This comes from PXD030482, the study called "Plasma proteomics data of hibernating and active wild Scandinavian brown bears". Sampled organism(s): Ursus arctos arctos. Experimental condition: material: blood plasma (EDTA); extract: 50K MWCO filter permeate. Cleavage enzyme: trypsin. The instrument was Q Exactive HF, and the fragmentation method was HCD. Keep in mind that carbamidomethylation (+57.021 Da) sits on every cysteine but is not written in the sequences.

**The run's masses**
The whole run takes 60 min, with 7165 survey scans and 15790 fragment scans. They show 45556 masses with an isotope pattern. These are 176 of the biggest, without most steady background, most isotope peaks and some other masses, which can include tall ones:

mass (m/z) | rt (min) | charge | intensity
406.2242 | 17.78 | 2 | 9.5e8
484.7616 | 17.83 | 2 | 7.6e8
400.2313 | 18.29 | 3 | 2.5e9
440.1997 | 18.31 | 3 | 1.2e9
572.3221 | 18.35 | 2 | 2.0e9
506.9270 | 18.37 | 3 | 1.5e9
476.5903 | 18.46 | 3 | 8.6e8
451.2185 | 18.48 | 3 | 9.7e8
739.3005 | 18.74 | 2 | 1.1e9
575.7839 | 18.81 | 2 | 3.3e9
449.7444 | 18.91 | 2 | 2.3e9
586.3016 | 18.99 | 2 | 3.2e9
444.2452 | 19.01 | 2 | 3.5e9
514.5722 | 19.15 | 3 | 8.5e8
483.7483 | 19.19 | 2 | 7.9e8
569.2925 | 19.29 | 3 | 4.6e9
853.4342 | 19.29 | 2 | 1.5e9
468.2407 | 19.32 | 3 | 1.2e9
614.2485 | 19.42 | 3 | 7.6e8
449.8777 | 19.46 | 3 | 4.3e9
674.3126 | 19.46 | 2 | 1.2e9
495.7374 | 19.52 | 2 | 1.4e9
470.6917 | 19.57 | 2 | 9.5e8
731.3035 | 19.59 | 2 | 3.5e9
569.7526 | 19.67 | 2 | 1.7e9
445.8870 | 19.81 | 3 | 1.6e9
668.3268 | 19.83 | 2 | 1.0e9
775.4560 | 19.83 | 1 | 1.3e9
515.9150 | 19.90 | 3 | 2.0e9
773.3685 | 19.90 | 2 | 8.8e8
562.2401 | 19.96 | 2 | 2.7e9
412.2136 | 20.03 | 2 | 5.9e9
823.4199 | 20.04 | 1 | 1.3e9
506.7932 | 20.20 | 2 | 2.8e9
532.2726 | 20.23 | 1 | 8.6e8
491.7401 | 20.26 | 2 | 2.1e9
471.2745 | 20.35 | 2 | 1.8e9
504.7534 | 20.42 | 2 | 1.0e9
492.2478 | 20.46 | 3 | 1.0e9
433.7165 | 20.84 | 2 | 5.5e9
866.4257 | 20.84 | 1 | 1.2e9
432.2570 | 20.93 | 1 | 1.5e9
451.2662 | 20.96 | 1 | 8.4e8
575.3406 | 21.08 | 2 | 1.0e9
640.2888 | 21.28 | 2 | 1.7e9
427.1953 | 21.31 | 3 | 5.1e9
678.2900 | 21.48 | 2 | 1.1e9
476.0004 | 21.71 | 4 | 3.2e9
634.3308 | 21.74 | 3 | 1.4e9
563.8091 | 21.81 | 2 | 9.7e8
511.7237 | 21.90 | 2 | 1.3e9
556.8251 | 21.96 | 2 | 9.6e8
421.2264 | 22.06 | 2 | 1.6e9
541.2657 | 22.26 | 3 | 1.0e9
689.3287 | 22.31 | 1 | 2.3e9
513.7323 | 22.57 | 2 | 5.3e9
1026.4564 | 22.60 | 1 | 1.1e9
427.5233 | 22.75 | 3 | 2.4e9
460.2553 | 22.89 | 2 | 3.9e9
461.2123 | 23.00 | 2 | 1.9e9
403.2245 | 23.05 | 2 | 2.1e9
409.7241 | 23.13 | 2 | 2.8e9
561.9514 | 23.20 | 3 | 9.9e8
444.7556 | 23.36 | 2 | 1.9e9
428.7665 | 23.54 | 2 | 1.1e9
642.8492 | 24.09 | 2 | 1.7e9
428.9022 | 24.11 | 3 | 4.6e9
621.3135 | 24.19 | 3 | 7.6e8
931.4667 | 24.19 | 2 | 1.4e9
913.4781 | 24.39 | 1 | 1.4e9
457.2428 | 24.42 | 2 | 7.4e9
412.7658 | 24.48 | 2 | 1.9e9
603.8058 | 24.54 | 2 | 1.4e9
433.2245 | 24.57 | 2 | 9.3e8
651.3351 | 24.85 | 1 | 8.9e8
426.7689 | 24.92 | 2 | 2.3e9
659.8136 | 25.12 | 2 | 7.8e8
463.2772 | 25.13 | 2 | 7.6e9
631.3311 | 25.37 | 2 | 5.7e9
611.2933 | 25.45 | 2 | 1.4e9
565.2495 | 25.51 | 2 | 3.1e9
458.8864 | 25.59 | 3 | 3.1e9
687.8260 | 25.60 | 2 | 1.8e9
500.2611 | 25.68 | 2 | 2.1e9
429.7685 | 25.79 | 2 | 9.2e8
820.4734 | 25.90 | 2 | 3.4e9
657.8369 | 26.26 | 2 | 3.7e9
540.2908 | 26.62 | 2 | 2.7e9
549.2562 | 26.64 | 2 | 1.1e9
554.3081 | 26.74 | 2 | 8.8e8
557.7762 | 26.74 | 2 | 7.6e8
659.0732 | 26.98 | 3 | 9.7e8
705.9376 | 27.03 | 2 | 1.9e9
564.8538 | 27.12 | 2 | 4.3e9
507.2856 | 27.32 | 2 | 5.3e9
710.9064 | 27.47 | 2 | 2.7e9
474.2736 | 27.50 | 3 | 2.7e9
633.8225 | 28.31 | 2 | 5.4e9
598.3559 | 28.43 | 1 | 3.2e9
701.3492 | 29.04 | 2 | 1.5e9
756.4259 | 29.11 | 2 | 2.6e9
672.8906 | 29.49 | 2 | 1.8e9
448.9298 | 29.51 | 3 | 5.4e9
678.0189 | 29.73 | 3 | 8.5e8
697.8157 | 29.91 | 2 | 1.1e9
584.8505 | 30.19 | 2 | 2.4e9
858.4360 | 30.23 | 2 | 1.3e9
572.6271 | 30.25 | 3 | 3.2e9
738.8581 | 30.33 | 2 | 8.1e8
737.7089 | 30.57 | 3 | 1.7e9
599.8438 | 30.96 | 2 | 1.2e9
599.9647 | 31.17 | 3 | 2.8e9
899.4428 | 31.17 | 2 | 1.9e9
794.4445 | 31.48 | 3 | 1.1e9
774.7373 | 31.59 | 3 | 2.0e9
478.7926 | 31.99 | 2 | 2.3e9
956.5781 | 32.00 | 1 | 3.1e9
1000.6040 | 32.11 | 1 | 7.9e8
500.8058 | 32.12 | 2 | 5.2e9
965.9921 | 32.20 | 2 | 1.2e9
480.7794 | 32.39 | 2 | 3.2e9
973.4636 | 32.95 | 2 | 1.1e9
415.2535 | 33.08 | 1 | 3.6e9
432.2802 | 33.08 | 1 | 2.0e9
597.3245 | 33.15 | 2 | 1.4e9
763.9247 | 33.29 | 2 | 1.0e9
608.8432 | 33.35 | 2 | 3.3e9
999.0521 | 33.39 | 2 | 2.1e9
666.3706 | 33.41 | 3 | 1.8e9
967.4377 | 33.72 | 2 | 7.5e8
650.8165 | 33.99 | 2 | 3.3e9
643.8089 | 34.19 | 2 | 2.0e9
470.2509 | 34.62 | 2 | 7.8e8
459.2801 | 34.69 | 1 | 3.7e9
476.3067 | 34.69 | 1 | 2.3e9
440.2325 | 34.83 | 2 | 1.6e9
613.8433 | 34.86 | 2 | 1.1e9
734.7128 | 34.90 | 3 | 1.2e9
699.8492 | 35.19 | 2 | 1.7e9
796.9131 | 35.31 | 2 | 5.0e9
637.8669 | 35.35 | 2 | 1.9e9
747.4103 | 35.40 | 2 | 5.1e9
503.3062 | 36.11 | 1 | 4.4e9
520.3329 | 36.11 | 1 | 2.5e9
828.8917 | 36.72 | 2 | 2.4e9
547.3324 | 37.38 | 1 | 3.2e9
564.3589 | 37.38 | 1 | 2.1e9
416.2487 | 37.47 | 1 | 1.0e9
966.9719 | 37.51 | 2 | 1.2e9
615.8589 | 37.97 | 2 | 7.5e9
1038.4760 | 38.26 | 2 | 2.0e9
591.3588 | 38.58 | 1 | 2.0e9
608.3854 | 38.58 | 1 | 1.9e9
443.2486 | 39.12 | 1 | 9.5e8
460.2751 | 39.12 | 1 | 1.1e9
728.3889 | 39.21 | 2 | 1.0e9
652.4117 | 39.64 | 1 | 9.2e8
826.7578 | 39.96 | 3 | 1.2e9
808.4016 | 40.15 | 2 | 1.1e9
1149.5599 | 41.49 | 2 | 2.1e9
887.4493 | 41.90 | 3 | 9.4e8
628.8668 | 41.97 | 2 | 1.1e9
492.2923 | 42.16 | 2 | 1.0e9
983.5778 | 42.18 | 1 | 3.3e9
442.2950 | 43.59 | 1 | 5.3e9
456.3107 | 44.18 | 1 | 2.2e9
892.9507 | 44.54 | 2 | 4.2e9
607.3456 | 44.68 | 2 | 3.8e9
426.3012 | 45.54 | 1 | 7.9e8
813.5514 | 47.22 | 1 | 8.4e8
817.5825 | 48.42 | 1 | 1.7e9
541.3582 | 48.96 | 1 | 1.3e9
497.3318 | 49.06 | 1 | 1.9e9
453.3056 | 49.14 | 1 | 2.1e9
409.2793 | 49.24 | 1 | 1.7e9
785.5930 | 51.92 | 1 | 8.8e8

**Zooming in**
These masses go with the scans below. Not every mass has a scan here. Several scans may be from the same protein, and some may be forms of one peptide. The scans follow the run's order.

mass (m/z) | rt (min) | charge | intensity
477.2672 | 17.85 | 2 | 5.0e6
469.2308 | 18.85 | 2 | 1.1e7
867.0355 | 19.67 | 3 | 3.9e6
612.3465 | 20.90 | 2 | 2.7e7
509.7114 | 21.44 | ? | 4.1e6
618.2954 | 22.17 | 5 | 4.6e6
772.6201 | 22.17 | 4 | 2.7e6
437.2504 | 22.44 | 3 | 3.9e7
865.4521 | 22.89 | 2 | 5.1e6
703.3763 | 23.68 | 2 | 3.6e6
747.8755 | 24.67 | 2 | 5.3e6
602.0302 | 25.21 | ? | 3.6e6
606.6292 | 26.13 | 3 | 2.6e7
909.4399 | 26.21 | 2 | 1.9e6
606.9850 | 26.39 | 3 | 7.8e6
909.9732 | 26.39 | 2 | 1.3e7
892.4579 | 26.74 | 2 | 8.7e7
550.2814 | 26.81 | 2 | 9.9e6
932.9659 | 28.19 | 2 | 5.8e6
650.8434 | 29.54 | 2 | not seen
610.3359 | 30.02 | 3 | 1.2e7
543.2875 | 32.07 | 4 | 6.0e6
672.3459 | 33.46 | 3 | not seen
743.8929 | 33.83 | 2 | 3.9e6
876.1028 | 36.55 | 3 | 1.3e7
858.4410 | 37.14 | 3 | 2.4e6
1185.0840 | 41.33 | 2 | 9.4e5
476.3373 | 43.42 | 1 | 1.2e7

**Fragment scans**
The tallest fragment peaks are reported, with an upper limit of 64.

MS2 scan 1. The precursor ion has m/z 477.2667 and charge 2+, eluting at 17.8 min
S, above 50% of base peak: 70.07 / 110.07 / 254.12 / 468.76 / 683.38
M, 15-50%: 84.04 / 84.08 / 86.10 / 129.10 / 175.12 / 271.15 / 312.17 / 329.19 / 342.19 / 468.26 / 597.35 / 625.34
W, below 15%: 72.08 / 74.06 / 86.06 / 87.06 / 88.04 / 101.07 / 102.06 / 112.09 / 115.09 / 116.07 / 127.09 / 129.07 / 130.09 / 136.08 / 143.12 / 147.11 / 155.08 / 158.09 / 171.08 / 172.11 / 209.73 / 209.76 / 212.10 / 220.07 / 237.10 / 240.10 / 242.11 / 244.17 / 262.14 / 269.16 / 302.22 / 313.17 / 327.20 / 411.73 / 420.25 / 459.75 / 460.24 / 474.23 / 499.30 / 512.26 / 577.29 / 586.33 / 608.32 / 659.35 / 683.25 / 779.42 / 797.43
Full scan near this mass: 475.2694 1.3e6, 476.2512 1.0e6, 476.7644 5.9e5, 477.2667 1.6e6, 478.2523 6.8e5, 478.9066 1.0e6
Peak assignments: y1 175.12; y3 329.19; y5 499.30; y6 586.33; y7 683.38; y7^2 342.19; y8^2 420.25; b2 271.15; b5 512.26; b6 625.34; b6^2 313.17; b8 779.42; y1-17 158.09; y3-17 312.17; y8-17^2 411.73; b2-17 254.12; b6-17 608.32; a1 87.06; a6 597.35; precursor-18^2 468.26; precursor-17^2 468.76; internal-PG-28 127.09; internal-PG 155.08; internal-PSG 242.11; imm P 70.07; imm L/I 86.10; imm R-17 112.09
Sequences that fit:
1. NRPSGIPGR | confident, 99%
Protein: Ig-like domain-containing protein (A0A452R3D9, Ursus americanus)

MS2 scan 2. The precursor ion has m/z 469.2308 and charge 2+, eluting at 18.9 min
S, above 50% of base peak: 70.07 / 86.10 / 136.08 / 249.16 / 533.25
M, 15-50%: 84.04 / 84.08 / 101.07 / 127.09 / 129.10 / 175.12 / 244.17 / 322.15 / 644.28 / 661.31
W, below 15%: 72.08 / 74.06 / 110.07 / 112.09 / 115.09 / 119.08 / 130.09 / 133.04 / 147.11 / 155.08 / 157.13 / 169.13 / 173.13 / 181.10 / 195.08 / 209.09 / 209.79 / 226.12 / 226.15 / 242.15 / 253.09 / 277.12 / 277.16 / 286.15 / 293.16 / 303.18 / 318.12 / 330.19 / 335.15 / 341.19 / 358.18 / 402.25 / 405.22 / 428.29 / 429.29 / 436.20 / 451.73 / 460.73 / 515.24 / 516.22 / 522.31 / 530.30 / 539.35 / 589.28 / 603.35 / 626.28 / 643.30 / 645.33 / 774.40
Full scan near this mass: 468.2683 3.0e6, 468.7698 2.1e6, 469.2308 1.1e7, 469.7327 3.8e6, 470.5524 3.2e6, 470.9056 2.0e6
Peak assignments: y1 175.12; y2 335.15; y3 436.20; y4 533.25; y5 661.31; y6 774.40; b2 277.16; b3 405.22; y2-17 318.12; y4-18 515.24; y4-17 516.22; y5-18 643.30; y5-17 644.28; y5-18^2 322.15; a2 249.16; internal-QP 226.12; internal-IQ 242.15; imm P 70.07; imm T 74.06; imm Q-17 84.04; imm L/I 86.10; imm Q 101.07; imm R-17 112.09; imm C(cam) 133.04; imm Y 136.08
Sequences that fit:
1. YIQPTCR | confident, 99%
Protein: Carboxypeptidase B2 (CPB2, A0A452RPA4, Ursus americanus)

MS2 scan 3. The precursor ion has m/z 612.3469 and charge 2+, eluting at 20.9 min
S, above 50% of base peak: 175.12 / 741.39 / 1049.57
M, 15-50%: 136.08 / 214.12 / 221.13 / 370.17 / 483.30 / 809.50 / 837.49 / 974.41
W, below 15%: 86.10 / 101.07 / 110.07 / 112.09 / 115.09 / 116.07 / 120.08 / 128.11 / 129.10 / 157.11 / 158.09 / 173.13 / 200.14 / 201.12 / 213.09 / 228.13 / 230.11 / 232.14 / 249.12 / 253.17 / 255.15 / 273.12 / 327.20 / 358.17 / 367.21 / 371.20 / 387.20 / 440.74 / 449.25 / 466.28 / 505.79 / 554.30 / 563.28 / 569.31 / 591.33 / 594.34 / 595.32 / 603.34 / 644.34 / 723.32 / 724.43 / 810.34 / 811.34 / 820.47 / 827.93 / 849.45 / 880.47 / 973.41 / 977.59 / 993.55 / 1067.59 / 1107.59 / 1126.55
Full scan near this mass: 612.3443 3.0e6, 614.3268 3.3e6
Peak assignments: y1 175.12; y3 387.20; y6 644.34; y7 741.39; y7^2 371.20; y8^2 449.25; y9^2 505.79; b2 214.12; b3 327.20; b4 483.30; b8 837.49; b10 1049.57; y1-18 157.11; y1-17 158.09; y2-17 273.12; y3-17 370.17; y8-17 880.47; y8-17^2 440.74; y9-17 993.55; y10-17 1107.59; y10-17^2 554.30; b4-17 466.28; b8-17 820.47; a8 809.50; precursor-18^2 603.34; internal-NL-28 200.14; internal-PD 213.09; internal-NL 228.13; imm L/I 86.10; imm R-17 112.09
Sequences that fit:
1. VNLRPSGIPDR | leaning, 75%

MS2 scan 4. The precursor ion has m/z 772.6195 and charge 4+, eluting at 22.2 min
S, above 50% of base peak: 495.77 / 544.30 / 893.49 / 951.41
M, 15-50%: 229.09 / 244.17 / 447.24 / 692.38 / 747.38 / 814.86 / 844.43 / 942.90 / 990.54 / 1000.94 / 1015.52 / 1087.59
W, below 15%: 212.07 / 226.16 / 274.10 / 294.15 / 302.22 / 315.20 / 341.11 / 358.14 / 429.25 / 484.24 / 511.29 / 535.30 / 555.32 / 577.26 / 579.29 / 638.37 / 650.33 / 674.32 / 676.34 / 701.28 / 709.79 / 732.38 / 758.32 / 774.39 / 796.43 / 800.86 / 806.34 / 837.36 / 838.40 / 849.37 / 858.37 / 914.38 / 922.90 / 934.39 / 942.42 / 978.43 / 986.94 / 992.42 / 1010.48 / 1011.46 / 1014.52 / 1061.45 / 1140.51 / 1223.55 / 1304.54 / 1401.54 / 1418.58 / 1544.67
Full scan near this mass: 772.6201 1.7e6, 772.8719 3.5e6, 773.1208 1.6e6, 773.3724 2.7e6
Peak assignments: y2 244.17; y3 315.20; y6 638.37; y8 796.43; y9 893.49; y9^2 447.24; y10 990.54; y10^2 495.77; y11 1087.59; y11^2 544.30; b2 229.09; b3 358.14; b11 1304.54; b12 1418.58; b12^2 709.79; b13^2 758.32; b14^2 814.86; b15^2 858.37; b16^2 922.90; b17^2 951.41; b18^2 1000.94; y2-18 226.16; y7-17 692.38; y11-18^2 535.30; b2-17 212.07; b3-17 341.11; b12-17 1401.54; b12-17^2 701.28; b14-17^2 806.34; b15-18^2 849.37; b16-17^2 914.38; b17-17^2 942.90; b18-17^2 992.42; internal-SEG 274.10; internal-PLSEG 484.24; internal-PSASHV 579.29
Sequences that fit:
1. NNEGTYYTSHHNPLSEGVPPPSASHVAPK | confident, 99%
Protein: ferroxidase (CP, A0A452QU26, Ursus americanus)

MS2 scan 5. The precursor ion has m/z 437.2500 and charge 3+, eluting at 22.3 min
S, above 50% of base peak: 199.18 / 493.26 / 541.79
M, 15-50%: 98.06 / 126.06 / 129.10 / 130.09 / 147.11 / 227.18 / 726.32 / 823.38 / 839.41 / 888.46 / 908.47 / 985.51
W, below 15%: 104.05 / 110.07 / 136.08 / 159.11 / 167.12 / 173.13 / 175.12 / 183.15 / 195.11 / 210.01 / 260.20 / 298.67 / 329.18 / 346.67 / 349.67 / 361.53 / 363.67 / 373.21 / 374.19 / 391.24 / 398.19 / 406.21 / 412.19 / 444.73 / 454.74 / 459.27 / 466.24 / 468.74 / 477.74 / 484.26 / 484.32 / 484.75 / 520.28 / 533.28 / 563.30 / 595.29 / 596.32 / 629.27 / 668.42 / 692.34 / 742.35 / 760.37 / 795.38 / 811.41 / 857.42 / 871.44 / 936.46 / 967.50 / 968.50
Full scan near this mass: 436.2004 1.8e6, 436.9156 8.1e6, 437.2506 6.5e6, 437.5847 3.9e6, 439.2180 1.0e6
Peak assignments: no ion series assigned
Sequences that fit: not identified

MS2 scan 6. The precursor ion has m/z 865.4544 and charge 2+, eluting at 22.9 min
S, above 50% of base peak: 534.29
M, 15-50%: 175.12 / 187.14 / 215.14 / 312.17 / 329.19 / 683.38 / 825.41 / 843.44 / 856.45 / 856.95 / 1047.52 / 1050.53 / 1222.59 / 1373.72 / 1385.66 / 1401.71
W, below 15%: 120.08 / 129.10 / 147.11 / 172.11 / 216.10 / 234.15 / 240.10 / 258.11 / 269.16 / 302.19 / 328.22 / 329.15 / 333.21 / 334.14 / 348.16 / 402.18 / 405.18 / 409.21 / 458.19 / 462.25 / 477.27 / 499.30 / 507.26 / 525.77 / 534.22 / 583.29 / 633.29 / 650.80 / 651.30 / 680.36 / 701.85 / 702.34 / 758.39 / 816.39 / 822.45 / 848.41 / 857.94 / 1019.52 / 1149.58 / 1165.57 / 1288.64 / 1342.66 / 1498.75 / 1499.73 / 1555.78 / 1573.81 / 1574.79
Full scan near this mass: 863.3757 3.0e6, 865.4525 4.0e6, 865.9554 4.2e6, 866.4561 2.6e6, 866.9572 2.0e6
Against scan 1, this peptide measures about 776.38 Da heavier. Recurring here: that scan's y1, y3, y5 and y7. Shifted by that mass: that scan's b2 to 1047.52 (b9 here), b5 to 1288.64 (b12 here), b6 to 1401.71 (b13 here), b8 to 1555.78 (b15 here).
Peak assignments: y1 175.12; y3 329.19; y5 499.30; y7 683.38; y9^2 477.27; y10^2 534.29; y13^2 701.85; y14^2 758.39; b2 215.14; b3 328.22; b9 1047.52; b12 1288.64; b13 1401.71; b14 1498.75; b15 1555.78; y3-17 312.17; y8-17 822.45; y10-17 1050.53; y10-17^2 525.77; y11-17 1165.57; y11-17^2 583.29; y12-17 1222.59; y13-17 1385.66; a2 187.14; a9 1019.52; a13 1373.72; precursor-18^2 856.45; precursor-17^2 856.95; y13^2+i 702.34
Sequences that fit:
1. TIIYGDNNRPSGIPGR | confident, 99%
Protein: Ig-like domain-containing protein (A0A452R3D9, Ursus americanus)

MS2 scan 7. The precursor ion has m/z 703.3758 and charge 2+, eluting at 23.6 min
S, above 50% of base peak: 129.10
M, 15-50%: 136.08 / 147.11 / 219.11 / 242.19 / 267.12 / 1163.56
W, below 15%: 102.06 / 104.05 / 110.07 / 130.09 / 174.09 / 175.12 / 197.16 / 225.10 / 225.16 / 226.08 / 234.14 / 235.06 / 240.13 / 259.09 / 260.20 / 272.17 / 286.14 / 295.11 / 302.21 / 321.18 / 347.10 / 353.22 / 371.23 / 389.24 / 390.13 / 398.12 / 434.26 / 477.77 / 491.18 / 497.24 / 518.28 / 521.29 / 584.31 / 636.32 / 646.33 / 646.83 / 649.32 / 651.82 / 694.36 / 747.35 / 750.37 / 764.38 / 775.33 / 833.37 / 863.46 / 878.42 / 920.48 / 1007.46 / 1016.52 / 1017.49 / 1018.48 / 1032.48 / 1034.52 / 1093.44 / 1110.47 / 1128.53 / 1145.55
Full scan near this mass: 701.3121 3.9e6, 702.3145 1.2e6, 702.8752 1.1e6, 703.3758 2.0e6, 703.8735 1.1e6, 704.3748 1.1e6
Peak assignments: y1 147.11; y2 260.20; y3 389.24; y4 518.28; y5 649.32; y6 750.37; y7 863.46; y8 920.48; y9 1034.52; y10 1163.56; y11^2 646.33; b2 242.19; b3 371.23; b9 1016.52; b10 1145.55; y1-18 129.10; y1-17 130.09; y9-17 1017.49; b2-17 225.16; b3-18 353.22; b10-17 1128.53; precursor-17^2 694.36; internal-MEE 390.13; internal-TMEE 491.18; imm E 102.06; imm M 104.05; y11^2+i 646.83
Sequences that fit:
1. LKENGLTMEELK isolated at M+1 | confident, 99%
Protein: a variant or close relative of Complement component 4 binding protein beta (C4BPB, A0A452S6F2, Ursus americanus)

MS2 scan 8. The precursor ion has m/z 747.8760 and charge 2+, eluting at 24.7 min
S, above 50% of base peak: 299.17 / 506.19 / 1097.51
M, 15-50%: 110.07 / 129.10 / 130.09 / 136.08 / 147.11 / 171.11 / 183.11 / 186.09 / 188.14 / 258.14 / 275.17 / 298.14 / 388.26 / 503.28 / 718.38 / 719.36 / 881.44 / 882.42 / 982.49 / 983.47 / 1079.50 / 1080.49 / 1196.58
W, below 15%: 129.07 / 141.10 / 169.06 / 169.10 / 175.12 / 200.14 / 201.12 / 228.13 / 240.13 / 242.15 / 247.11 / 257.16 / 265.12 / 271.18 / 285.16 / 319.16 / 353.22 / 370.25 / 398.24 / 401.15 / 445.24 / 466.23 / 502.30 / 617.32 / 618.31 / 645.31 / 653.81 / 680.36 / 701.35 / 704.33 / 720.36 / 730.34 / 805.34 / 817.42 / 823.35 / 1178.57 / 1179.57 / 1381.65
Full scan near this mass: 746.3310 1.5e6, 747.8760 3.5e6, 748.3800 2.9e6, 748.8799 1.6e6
Peak assignments: y1 147.11; y2 275.17; y3 388.26; y4 503.28; y5 618.31; y6 719.36; y7 882.42; y8 983.47; y9 1097.51; y10 1196.58; y12 1381.65; b2 171.11; b3 299.17; b4 398.24; y1-18 129.10; y1-17 130.09; y2-18 257.16; y2-17 258.14; y3-18 370.25; y6-18 701.35; y9-18 1079.50; y9-17 1080.49; y10-18 1178.57; y11-18^2 653.81; a3 271.18; internal-GQ 186.09; internal-QV-28 200.14; internal-QV 228.13; internal-LQ 242.15; internal-TY-18 247.11; internal-TY 265.12; imm Y 136.08; y10-18+i 1179.57
Sequences that fit:
1. IGQVNTYTDN[Deamidated]LQK | fairly confident, 90%
Protein: Apolipoprotein A-IV (APOA4, A0A8M1FT95, Ursus maritimus)

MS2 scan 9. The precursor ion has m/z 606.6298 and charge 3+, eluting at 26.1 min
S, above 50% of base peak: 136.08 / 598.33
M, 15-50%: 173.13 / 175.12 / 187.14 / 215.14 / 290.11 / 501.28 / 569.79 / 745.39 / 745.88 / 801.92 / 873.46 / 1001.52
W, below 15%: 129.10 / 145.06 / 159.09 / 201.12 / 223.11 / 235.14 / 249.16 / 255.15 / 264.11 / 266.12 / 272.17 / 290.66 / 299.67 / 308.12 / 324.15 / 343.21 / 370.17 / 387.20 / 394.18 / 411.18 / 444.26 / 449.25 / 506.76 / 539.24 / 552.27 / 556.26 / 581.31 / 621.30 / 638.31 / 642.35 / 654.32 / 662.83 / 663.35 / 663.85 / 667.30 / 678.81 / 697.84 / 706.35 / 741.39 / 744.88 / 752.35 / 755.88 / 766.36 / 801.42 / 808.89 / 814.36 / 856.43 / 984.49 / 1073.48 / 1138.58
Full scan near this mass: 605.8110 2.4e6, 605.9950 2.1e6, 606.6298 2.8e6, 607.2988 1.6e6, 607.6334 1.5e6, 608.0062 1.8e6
Peak assignments: y1 175.12; y2 272.17; y3 343.21; y4 444.26; y5 501.28; y6 598.33; y6^2 299.67; y8 873.46; y9 1001.52; y10 1138.58; y10^2 569.79; y11^2 662.83; y12^2 706.35; y13^2 755.88; b2 145.06; b3 308.12; b9 1073.48; y2-17 255.15; y6-17 581.31; y6-18^2 290.66; y8-17 856.43; y9-17 984.49; y11-17^2 654.32; y12-17^2 697.84; b3-18 290.11; b12-18^2 678.81; internal-HQ 266.12; internal-WH 324.15; internal-HQQ 394.18; internal-SWH 411.18; internal-SWHQ 539.24; imm Y 136.08; imm W 159.09
Sequences that fit:
1. GSYVSWHQQFPGTAPR | leaning, 75%

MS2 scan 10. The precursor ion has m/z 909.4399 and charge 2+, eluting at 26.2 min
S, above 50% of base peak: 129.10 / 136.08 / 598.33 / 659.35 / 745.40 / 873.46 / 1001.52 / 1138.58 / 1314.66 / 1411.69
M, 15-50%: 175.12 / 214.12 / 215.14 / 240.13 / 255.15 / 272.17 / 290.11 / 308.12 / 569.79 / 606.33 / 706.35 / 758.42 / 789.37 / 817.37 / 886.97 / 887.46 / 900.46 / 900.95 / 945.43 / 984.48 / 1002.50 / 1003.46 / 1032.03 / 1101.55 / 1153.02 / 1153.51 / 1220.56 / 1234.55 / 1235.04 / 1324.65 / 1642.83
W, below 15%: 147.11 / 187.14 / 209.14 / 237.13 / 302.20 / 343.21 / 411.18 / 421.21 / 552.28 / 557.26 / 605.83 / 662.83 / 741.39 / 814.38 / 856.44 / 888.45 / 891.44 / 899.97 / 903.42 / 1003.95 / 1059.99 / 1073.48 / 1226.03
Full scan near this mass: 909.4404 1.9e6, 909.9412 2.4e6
Peak assignments: y1 175.12; y2 272.17; y3 343.21; y6 598.33; y7 745.40; y8 873.46; y9 1001.52; y10 1138.58; y10^2 569.79; y11 1324.65; y11^2 662.83; y12 1411.69; y12^2 706.35; b3 308.12; b7 817.37; b8 945.43; b9 1073.48; b10 1220.56; y2-17 255.15; y8-17 856.44; y9-17 984.48; b3-18 290.11; a7 789.37; internal-SWH 411.18; imm Y 136.08
Sequences that fit:
1. GSYVSWHQQFPGTAPR | leaning, 75%

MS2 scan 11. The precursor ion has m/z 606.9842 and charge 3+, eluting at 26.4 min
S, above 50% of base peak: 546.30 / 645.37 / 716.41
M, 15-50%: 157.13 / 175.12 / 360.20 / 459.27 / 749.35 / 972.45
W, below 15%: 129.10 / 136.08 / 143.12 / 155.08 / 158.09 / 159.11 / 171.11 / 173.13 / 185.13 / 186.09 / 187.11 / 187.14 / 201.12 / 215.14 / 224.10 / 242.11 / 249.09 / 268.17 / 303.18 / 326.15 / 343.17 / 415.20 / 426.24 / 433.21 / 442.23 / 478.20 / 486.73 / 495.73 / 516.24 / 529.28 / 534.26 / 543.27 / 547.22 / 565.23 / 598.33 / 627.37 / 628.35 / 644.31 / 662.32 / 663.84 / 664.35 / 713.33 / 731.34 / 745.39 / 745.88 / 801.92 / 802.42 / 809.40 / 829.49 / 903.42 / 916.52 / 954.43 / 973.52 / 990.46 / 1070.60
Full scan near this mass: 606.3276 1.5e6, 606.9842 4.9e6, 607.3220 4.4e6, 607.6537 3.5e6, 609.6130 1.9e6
Peak assignments: y1 175.12; y2 303.18; y3 360.20; y4 459.27; y5 546.30; y6 645.37; y7 716.41; y8 829.49; y9 916.52; y11 1070.60; b2 185.13; b4 433.21; b5 534.26; b6 662.32; b7 749.35; b9 903.42; b10 990.46; y1-17 158.09; y3-17 343.17; y5-17 529.28; y16-17^2 809.40; b3-18 268.17; b4-18 415.20; b5-18 516.24; b6-18 644.31; b7-18 731.34; b10-18 972.45; a2 157.13; internal-AV-28 143.12; internal-PG 155.08; internal-VS-28 159.11; internal-AV 171.11; internal-SL-28 173.13; internal-GQ 186.09; internal-VS 187.11; internal-IT-28 187.14; internal-SL 201.12; internal-IT 215.14; internal-SPG-18 224.10; internal-SPG 242.11; internal-TM[Oxidation] 249.09; internal-PGSLA 426.24; internal-TM[Oxidation]TQ 478.20
Sequences that fit:
1. AITM[Oxidation]TQSPGSLAVSVGQR | confident, 99%
Protein: Ig-like domain-containing protein (A0A452TS32, Ursus maritimus)

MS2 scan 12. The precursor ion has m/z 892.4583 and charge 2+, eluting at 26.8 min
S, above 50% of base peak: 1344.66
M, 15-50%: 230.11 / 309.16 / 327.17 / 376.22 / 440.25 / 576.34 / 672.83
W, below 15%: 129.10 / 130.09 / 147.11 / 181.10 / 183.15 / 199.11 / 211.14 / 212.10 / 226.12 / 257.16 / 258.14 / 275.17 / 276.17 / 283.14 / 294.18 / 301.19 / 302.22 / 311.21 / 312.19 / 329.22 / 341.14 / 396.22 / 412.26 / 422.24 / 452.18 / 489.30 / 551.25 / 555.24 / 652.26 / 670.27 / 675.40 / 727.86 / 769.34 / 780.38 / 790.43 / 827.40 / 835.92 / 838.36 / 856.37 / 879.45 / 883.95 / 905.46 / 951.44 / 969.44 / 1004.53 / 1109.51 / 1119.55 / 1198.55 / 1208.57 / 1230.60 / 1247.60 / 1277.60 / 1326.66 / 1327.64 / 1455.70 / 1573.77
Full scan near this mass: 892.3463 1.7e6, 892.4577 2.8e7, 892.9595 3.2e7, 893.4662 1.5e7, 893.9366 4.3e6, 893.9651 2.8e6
Peak assignments: y1 147.11; y2 294.18; y12 1455.70; b3 329.22; y1-18 129.10; y1-17 130.09; y2-18 276.17; b3-18 311.21; b3-17 312.19; b12-17 1344.66; b12-17^2 672.83; precursor-17^2 883.95
Sequences that fit:
1. SIKIDFTADQIEEFK | leaning, 70%
Protein: Myosin light chain 4 (MYL4, A0A384CAG1, Ursus maritimus), if the peptide is right

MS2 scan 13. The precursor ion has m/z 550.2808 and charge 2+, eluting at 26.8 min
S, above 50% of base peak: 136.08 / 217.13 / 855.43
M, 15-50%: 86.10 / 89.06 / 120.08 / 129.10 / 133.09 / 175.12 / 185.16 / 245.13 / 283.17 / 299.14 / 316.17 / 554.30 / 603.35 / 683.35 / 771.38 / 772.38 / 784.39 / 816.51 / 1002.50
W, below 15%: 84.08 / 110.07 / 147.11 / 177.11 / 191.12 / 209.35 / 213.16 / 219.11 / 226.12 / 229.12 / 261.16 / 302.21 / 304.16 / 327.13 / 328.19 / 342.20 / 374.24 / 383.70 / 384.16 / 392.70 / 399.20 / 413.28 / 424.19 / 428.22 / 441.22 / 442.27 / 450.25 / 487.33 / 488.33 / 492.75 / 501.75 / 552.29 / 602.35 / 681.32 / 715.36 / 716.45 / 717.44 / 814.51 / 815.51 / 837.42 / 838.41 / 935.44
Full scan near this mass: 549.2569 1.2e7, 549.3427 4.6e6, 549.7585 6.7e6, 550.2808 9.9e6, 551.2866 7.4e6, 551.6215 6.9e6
Peak assignments: y1 175.12; y2 304.16; y3 441.22; y4 554.30; y5 683.35; y6 784.39; y6^2 392.70; y7 855.43; y7^2 428.22; y8 1002.50; y8^2 501.75; b2 245.13; b3 316.17; y3-17 424.19; y6-18^2 383.70; y7-18 837.42; y7-17 838.41; y8-18^2 492.75; b4-18 399.20; a2 217.13; internal-FA-28 191.12; internal-FA 219.11; imm L/I 86.10; imm H 110.07; imm F 120.08
Sequences that fit:
1. PFATELHER | confident, 99%
Protein: Apolipoprotein A-IV (APOA4, A0A8M1FT95, Ursus maritimus)

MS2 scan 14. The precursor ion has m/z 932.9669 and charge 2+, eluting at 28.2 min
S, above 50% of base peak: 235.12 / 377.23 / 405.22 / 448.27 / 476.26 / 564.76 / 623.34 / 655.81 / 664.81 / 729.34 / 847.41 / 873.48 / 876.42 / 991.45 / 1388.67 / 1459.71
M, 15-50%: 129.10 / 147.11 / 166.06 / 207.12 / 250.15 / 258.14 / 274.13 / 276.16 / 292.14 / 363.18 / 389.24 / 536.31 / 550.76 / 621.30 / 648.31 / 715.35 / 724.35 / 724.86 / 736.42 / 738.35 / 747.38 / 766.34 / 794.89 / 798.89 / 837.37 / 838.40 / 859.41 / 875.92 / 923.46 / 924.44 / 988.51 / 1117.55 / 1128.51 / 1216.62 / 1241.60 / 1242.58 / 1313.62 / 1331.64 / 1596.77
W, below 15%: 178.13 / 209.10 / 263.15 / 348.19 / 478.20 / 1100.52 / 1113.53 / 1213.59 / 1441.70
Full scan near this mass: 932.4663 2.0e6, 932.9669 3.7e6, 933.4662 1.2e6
Peak assignments: y1 147.11; y2 276.16; y3 389.24; y4 536.31; y5 623.34; y6 736.42; y7 873.48; y8 988.51; y9 1117.55; y10 1216.62; y11 1331.64; y12 1388.67; y13 1459.71; y14 1596.77; y14^2 798.89; y15^2 847.41; y16^2 875.92; b4 405.22; b5 476.26; b7 648.31; b8 747.38; b9 876.42; b10 991.45; b11 1128.51; b11^2 564.76; b12 1241.60; b12^2 621.30; b13^2 664.81; b14^2 738.35; b15^2 794.89; b16^2 859.41; y1-18 129.10; y2-18 258.14; y9-17^2 550.76; y13-18 1441.70; b3-18 250.15; b13-18^2 655.81; b14-18^2 729.34; a4 377.23; a5 448.27; a11 1100.52; a12 1213.59; precursor-18^2 923.46; internal-PH-28 207.12; internal-HA 209.10; internal-PH 235.12; internal-GPH 292.14; internal-LSF 348.19; internal-GPHA 363.18; internal-PHAGD 478.20
Sequences that fit:
1. LGPHAGDVEDHLSFLEK isolated at M+1 | confident, 99%
Protein: Apolipoprotein A-IV (APOA4, A0A8M1FT95, Ursus maritimus)

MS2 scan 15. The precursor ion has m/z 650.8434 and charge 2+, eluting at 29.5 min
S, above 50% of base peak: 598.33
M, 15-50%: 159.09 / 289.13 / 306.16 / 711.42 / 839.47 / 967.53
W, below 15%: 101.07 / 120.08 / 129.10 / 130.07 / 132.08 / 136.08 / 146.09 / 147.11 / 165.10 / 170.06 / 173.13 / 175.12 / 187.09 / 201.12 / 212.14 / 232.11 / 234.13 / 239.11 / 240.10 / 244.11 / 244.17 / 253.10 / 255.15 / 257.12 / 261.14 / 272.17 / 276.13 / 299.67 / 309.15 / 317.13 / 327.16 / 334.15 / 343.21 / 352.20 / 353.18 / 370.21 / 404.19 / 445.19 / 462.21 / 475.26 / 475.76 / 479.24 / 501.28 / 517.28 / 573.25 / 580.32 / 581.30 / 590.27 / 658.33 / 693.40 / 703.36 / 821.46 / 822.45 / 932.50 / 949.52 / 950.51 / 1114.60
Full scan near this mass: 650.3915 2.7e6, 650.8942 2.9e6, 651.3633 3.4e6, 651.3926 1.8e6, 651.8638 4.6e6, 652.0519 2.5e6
Peak assignments: y1 175.12; y2 272.17; y3 343.21; y5 501.28; y6 598.33; y6^2 299.67; y7 711.42; y8 839.47; y9 967.53; y10 1114.60; b2 334.15; b3 462.21; b4 590.27; b5 703.36; y2-17 255.15; y6-18 580.32; y6-17 581.30; y7-18 693.40; y8-18 821.46; y8-17 822.45; y9-18 949.52; y9-17 950.51; y9-18^2 475.26; y9-17^2 475.76; b3-17 445.19; b4-17 573.25; a2 306.16; internal-QQ 257.12; internal-FQ 276.13; internal-PGTA 327.16; internal-QQL 370.21; internal-FQQ 404.19; internal-FQQL 517.28; imm Q 101.07; imm F 120.08; imm W 159.09
Sequences that fit:
1. WFQQLPGTAPR | confident, 99%
Protein: Ig-like domain-containing protein (A0A452R3D9, Ursus americanus)

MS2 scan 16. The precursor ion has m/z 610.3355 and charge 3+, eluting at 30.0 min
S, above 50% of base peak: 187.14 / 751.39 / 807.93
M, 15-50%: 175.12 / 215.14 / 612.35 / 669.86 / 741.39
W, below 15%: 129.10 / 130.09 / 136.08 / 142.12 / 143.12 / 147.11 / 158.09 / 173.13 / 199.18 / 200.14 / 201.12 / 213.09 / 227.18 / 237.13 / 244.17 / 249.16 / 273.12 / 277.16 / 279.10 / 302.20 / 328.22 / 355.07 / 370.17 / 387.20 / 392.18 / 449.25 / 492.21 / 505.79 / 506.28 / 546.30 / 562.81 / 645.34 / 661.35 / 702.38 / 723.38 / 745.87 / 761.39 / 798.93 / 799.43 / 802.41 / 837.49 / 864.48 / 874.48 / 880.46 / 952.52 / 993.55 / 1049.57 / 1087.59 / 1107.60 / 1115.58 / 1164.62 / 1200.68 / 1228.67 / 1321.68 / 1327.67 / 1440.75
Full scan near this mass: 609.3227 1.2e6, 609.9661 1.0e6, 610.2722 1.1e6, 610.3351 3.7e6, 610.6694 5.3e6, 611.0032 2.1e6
Peak assignments: y1 175.12; y3 387.20; y7 741.39; y8^2 449.25; y9^2 505.79; y10^2 562.81; y11^2 612.35; y12^2 669.86; y13^2 751.39; y14^2 807.93; y15^2 864.48; b2 215.14; b3 328.22; y1-17 158.09; y2-17 273.12; y3-17 370.17; y7-18 723.38; y8-17 880.46; y9-17 993.55; y10-17 1107.60; y12-17 1321.68; y12-17^2 661.35; y14-18^2 798.93; y14-17^2 799.43; a2 187.14; internal-LI-28 199.18; internal-PD 213.09; internal-LI 227.18; internal-IY-28 249.16; internal-IY 277.16; internal-YD 279.10; internal-IYD 392.18; internal-YDVN 492.21; imm Y 136.08
Sequences that fit:
1. TLIYDVNLRPSGIPDR | leaning, 75%

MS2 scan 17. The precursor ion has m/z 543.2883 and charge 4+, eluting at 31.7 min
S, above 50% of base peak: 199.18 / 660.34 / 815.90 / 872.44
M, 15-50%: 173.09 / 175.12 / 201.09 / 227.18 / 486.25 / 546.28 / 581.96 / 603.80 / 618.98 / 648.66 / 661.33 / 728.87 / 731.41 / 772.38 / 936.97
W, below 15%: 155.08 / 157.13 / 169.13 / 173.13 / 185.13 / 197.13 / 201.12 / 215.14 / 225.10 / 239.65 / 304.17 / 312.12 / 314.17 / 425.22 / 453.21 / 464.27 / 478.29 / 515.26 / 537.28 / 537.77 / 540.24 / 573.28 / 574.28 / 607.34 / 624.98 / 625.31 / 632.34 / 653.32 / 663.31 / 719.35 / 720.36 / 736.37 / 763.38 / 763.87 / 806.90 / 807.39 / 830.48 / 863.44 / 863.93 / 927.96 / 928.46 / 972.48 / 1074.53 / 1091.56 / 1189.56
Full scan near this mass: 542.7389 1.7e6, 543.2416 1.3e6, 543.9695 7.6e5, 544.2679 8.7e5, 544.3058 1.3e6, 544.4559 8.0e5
Peak assignments: y1 175.12; y3 478.29; y3^2 239.65; y4 607.34; y4^2 304.17; y5 736.37; y8 1091.56; y8^2 546.28; y9^2 603.80; y10^2 660.34; y11^2 728.87; y11^3 486.25; y12^2 772.38; y12^3 515.26; y13^2 815.90; y14^2 872.44; y14^3 581.96; y15^2 936.97; y15^3 624.98; y16^2 972.48; y16^3 648.66; b2 227.18; y5-17 719.35; y8-17 1074.53; y8-18^2 537.28; y8-17^2 537.77; y9-17 1189.56; y11-17^2 720.36; y12-18^2 763.38; y12-17^2 763.87; y13-18^2 806.90; y13-17^2 807.39; y14-18^2 863.44; y14-17^2 863.93; y15-18^2 927.96; y15-17^2 928.46; a2 199.18; internal-LA-28 157.13; internal-AE-28 173.09; internal-LA 185.13; internal-AE 201.09; internal-SH 225.10; internal-LAE 314.17; internal-LSSH 425.22; internal-SHLD 453.21; y15^3+i 625.31
Sequences that fit:
1. LLAELSSHLDQQVEEFRR | confident, 99%
Protein: Apolipoprotein A-IV (APOA4, A0A8M1FT95, Ursus maritimus)

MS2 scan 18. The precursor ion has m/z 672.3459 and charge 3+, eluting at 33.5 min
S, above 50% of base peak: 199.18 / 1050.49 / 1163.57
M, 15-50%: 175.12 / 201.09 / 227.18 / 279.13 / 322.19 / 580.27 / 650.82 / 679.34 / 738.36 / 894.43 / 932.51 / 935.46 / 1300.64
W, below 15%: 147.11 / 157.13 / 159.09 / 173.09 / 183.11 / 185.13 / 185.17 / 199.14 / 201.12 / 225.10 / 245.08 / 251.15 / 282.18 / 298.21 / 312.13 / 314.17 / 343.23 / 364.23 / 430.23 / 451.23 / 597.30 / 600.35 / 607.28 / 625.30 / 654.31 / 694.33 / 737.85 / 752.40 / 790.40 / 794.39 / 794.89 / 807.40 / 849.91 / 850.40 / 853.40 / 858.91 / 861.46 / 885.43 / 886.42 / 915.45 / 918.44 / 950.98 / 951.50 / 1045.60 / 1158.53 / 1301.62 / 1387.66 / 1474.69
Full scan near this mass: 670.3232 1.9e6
Peak assignments: y1 175.12; y2 322.19; y3 451.23; y4 580.27; y5 679.34; y6 807.40; y7 935.46; y8 1050.49; y9 1163.57; y10 1300.64; y10^2 650.82; y11 1387.66; y11^2 694.33; y12 1474.69; y12^2 737.85; y13^2 794.39; y14^2 858.91; y15^2 894.43; y16^2 950.98; b2 227.18; b3 298.21; y7-17 918.44; y14-18^2 849.91; y14-17^2 850.40; y15-18^2 885.43; a2 199.18; internal-LA-28 157.13; internal-AE-28 173.09; internal-LS-18 183.11; internal-LA 185.13; internal-AE 201.09; internal-LS 201.12; internal-SH 225.10; internal-HL 251.15; internal-LAE 314.17; y13^2+i 794.89
Sequences that fit:
1. LLAELSSHLDQQVEEFR isolated at M+1 | confident, 99%
Protein: Apolipoprotein A-IV (APOA4, A0A8M1FT95, Ursus maritimus)

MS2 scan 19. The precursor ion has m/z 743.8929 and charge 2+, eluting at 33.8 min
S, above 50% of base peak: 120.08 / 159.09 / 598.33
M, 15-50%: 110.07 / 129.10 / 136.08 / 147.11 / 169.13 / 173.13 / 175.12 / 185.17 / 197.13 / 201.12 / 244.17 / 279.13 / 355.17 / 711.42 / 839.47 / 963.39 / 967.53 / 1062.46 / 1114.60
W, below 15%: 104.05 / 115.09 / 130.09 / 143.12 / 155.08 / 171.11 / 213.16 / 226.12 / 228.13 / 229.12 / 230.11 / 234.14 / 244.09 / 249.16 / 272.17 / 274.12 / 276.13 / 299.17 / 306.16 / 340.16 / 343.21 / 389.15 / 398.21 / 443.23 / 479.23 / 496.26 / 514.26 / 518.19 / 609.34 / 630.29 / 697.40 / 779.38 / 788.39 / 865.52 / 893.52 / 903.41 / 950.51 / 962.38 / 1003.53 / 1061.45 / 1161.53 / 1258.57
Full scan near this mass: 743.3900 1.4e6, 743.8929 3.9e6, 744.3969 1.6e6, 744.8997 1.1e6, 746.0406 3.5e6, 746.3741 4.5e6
Against scan 15, the neutral mass is about 186.10 Da heavier. Shared peaks include scan 15's y1, y2, y3, y6, y7, y8, y9 and y10.
Peak assignments: y1 175.12; y2 272.17; y3 343.21; y6 598.33; y7 711.42; y8 839.47; y9 967.53; y10 1114.60; y9-17 950.51; b3-18 355.17; internal-GTA 230.11; imm F 120.08; imm W 159.09
Sequences that fit:
1. VSWFQQLPGTAPR | confident, 99%
Protein: Ig-like domain-containing protein (A0A452R3D9, Ursus americanus)

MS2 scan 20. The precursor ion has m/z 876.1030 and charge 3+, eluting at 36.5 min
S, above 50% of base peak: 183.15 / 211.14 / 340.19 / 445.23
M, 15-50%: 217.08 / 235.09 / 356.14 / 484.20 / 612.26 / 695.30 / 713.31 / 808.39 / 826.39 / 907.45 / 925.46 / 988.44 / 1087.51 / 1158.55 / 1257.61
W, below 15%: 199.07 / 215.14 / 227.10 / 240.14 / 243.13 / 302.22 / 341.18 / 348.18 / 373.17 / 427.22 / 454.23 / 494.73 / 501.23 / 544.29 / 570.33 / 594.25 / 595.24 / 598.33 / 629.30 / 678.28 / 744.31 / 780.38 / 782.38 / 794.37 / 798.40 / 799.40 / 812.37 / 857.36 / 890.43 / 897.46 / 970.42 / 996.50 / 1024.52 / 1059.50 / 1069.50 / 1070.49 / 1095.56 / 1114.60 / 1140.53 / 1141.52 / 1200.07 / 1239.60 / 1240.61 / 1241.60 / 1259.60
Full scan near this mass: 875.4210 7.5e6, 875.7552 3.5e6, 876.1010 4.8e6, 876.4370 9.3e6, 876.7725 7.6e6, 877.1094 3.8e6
Peak assignments: y2 235.09; y3 348.18; y4 445.23; b4 501.23; b5 629.30; b6 744.31; b8 988.44; b8^2 494.73; b9 1087.51; b10 1158.55; b11 1257.61; y2-18 217.08; y4-18 427.22; b2-18 240.14; b4-17 484.20; b5-17 612.26; b7-18 857.36; b8-18 970.42; b9-18 1069.50; b9-17 1070.49; b10-18 1140.53; b10-17 1141.52; b11-18 1239.60; internal-PL-28 183.15; internal-PL 211.14; internal-TL 215.14; internal-PE 227.10; internal-LE 243.13; internal-PLE 340.19; internal-PEE 356.14; internal-PEEQQT 713.31; b11-18+i 1240.61
Sequences that fit:
1. EKENQDMLVAVPEEQQTLVPLES | confident, 99%
Protein: Apolipoprotein A-IV (APOA4, A0A8M1FT95, Ursus maritimus)

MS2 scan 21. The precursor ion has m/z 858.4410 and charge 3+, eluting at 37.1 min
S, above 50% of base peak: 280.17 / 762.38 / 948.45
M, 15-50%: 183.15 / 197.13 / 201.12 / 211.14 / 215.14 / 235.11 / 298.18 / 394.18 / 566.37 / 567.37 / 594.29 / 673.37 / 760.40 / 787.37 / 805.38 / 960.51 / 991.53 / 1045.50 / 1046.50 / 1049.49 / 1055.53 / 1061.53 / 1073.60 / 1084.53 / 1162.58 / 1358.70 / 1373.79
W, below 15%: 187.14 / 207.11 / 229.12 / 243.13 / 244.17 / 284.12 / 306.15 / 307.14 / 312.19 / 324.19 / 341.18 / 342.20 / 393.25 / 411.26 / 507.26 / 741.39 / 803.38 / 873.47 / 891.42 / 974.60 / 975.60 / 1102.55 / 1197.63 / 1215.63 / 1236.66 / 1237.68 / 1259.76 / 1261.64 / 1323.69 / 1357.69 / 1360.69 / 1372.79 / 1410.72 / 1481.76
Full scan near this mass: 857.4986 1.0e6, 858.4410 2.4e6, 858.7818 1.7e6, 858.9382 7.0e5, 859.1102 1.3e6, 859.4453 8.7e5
Peak assignments: y2 307.14; y3 394.18; y4 507.26; y5 594.29; y7 762.38; y8 891.42; y9 948.45; y10 1061.53; y11 1162.58; y12 1261.64; y13 1358.70; b2 229.12; b7 805.38; b10 1102.55; b11 1215.63; b7-18 787.37; b10-18 1084.53; b11-18 1197.63; a2 201.12; internal-PLS-18 280.17; internal-GEP 284.12; internal-PLS 298.18; internal-TPL 312.19
Sequences that fit:
1. EVVM[Oxidation]TQTPLSLPVTLGEPASISCK | fairly confident, 90%
Protein: Ig-like domain-containing protein (A0A452R8L2, Ursus americanus)

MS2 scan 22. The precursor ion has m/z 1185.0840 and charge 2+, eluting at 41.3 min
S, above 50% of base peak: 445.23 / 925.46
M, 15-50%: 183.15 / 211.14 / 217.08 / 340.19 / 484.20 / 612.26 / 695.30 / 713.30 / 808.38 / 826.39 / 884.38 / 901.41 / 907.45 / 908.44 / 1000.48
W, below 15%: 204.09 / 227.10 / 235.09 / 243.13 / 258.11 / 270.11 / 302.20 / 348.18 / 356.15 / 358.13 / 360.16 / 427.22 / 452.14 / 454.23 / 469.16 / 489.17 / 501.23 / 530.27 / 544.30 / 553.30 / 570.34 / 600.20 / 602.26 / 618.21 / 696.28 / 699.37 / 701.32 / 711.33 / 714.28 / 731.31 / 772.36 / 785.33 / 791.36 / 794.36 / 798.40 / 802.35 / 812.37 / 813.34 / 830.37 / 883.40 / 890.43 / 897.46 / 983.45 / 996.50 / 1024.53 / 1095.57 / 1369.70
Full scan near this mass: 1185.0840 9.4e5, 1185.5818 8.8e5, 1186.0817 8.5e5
Compared with scan 20, this peptide measures about 257.13 Da lighter. Shared peaks include that scan's y2, y3 and y4. Moved by the same mass: that scan's b8 to 731.31 (b6 here), b9 to 830.37 (b7 here), b10 to 901.41 (b8 here), b11 to 1000.48 (b9 here).
Peak assignments: y2 235.09; y3 348.18; y4 445.23; y5 544.30; y12 1369.70; b5 618.21; b6 731.31; b7 830.37; b8 901.41; b9 1000.48; y2-18 217.08; y4-18 427.22; b4-18 469.16; b5-18 600.20; b6-18 713.30; b6-17 714.28; b7-18 812.37; b7-17 813.34; b8-18 883.40; b8-17 884.38; b9-17 983.45; internal-PLE 340.19; internal-PEE 356.15; internal-NQD 358.13; internal-DML 360.16; internal-PEEQ 484.20; internal-PEEQQ 612.26
Sequences that fit:
1. ENQDMLVAVPEEQQTLVPLES | fairly confident, 90%
Protein: Apolipoprotein A-IV (APOA4, A0A8M1FT95, Ursus maritimus)

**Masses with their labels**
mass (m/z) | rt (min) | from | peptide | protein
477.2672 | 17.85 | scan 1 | NRPSGIPGR | Ig-like domain-containing protein (A0A452R3D9)
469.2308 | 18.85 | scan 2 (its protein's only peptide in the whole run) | YIQPTCR | CPB2 (rests on one peptide)
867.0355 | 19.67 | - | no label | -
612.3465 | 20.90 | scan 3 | VNLRPSGIPDR (uncertain) | -
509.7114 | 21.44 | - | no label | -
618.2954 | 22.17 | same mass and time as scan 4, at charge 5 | NNEGTYYTSHHNPLSEGVPPPSASHVAPK | ferroxidase (A0A452QU26)
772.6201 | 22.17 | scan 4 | NNEGTYYTSHHNPLSEGVPPPSASHVAPK | ferroxidase (A0A452QU26)
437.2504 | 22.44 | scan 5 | no label | -
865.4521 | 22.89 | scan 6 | TIIYGDNNRPSGIPGR | Ig-like domain-containing protein (A0A452R3D9)
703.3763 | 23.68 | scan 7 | LKENGLTMEELK isolated at M+1 | a variant or close relative of C4BPB
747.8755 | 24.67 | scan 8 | IGQVNTYTDN[Deamidated]LQK | APOA4
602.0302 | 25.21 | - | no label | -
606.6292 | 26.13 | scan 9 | GSYVSWHQQFPGTAPR (uncertain) | -
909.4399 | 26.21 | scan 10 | GSYVSWHQQFPGTAPR (uncertain) | -
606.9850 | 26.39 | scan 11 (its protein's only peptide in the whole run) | AITM[Oxidation]TQSPGSLAVSVGQR | Ig-like domain-containing protein (A0A452TS32) (rests on one peptide)
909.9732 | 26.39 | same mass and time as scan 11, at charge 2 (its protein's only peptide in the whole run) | AITM[Oxidation]TQSPGSLAVSVGQR | Ig-like domain-containing protein (A0A452TS32) (rests on one peptide)
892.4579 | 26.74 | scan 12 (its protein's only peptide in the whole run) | SIKIDFTADQIEEFK (uncertain) | MYL4, if the peptide is right (rests on one peptide)
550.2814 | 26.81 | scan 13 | PFATELHER | APOA4
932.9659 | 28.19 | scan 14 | LGPHAGDVEDHLSFLEK isolated at M+1 | APOA4
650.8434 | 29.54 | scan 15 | WFQQLPGTAPR | Ig-like domain-containing protein (A0A452R3D9)
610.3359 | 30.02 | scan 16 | TLIYDVNLRPSGIPDR (uncertain) | -
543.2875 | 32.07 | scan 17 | LLAELSSHLDQQVEEFRR | APOA4
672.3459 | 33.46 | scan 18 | LLAELSSHLDQQVEEFR isolated at M+1 | APOA4
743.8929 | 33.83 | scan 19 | VSWFQQLPGTAPR | Ig-like domain-containing protein (A0A452R3D9)
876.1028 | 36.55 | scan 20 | EKENQDMLVAVPEEQQTLVPLES | APOA4
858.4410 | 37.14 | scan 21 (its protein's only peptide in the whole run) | EVVM[Oxidation]TQTPLSLPVTLGEPASISCK | Ig-like domain-containing protein (A0A452R8L2) (rests on one peptide)
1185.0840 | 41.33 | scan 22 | ENQDMLVAVPEEQQTLVPLES | APOA4
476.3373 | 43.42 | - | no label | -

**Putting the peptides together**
- Scans 1, 6, 15 and 19: 4 peptides of Ig-like domain-containing protein (A0A452R3D9, Ursus americanus). These scans cover residues 34-62 of its 104 residues.
- Scans 8, 13, 14, 17, 18, 20 and 22: 7 peptides of Apolipoprotein A-IV (APOA4, A0A8M1FT95, Ursus maritimus). These scans cover residues 66-78, 82-90, 288-305, 329-345 and 360-382 of its 382 residues.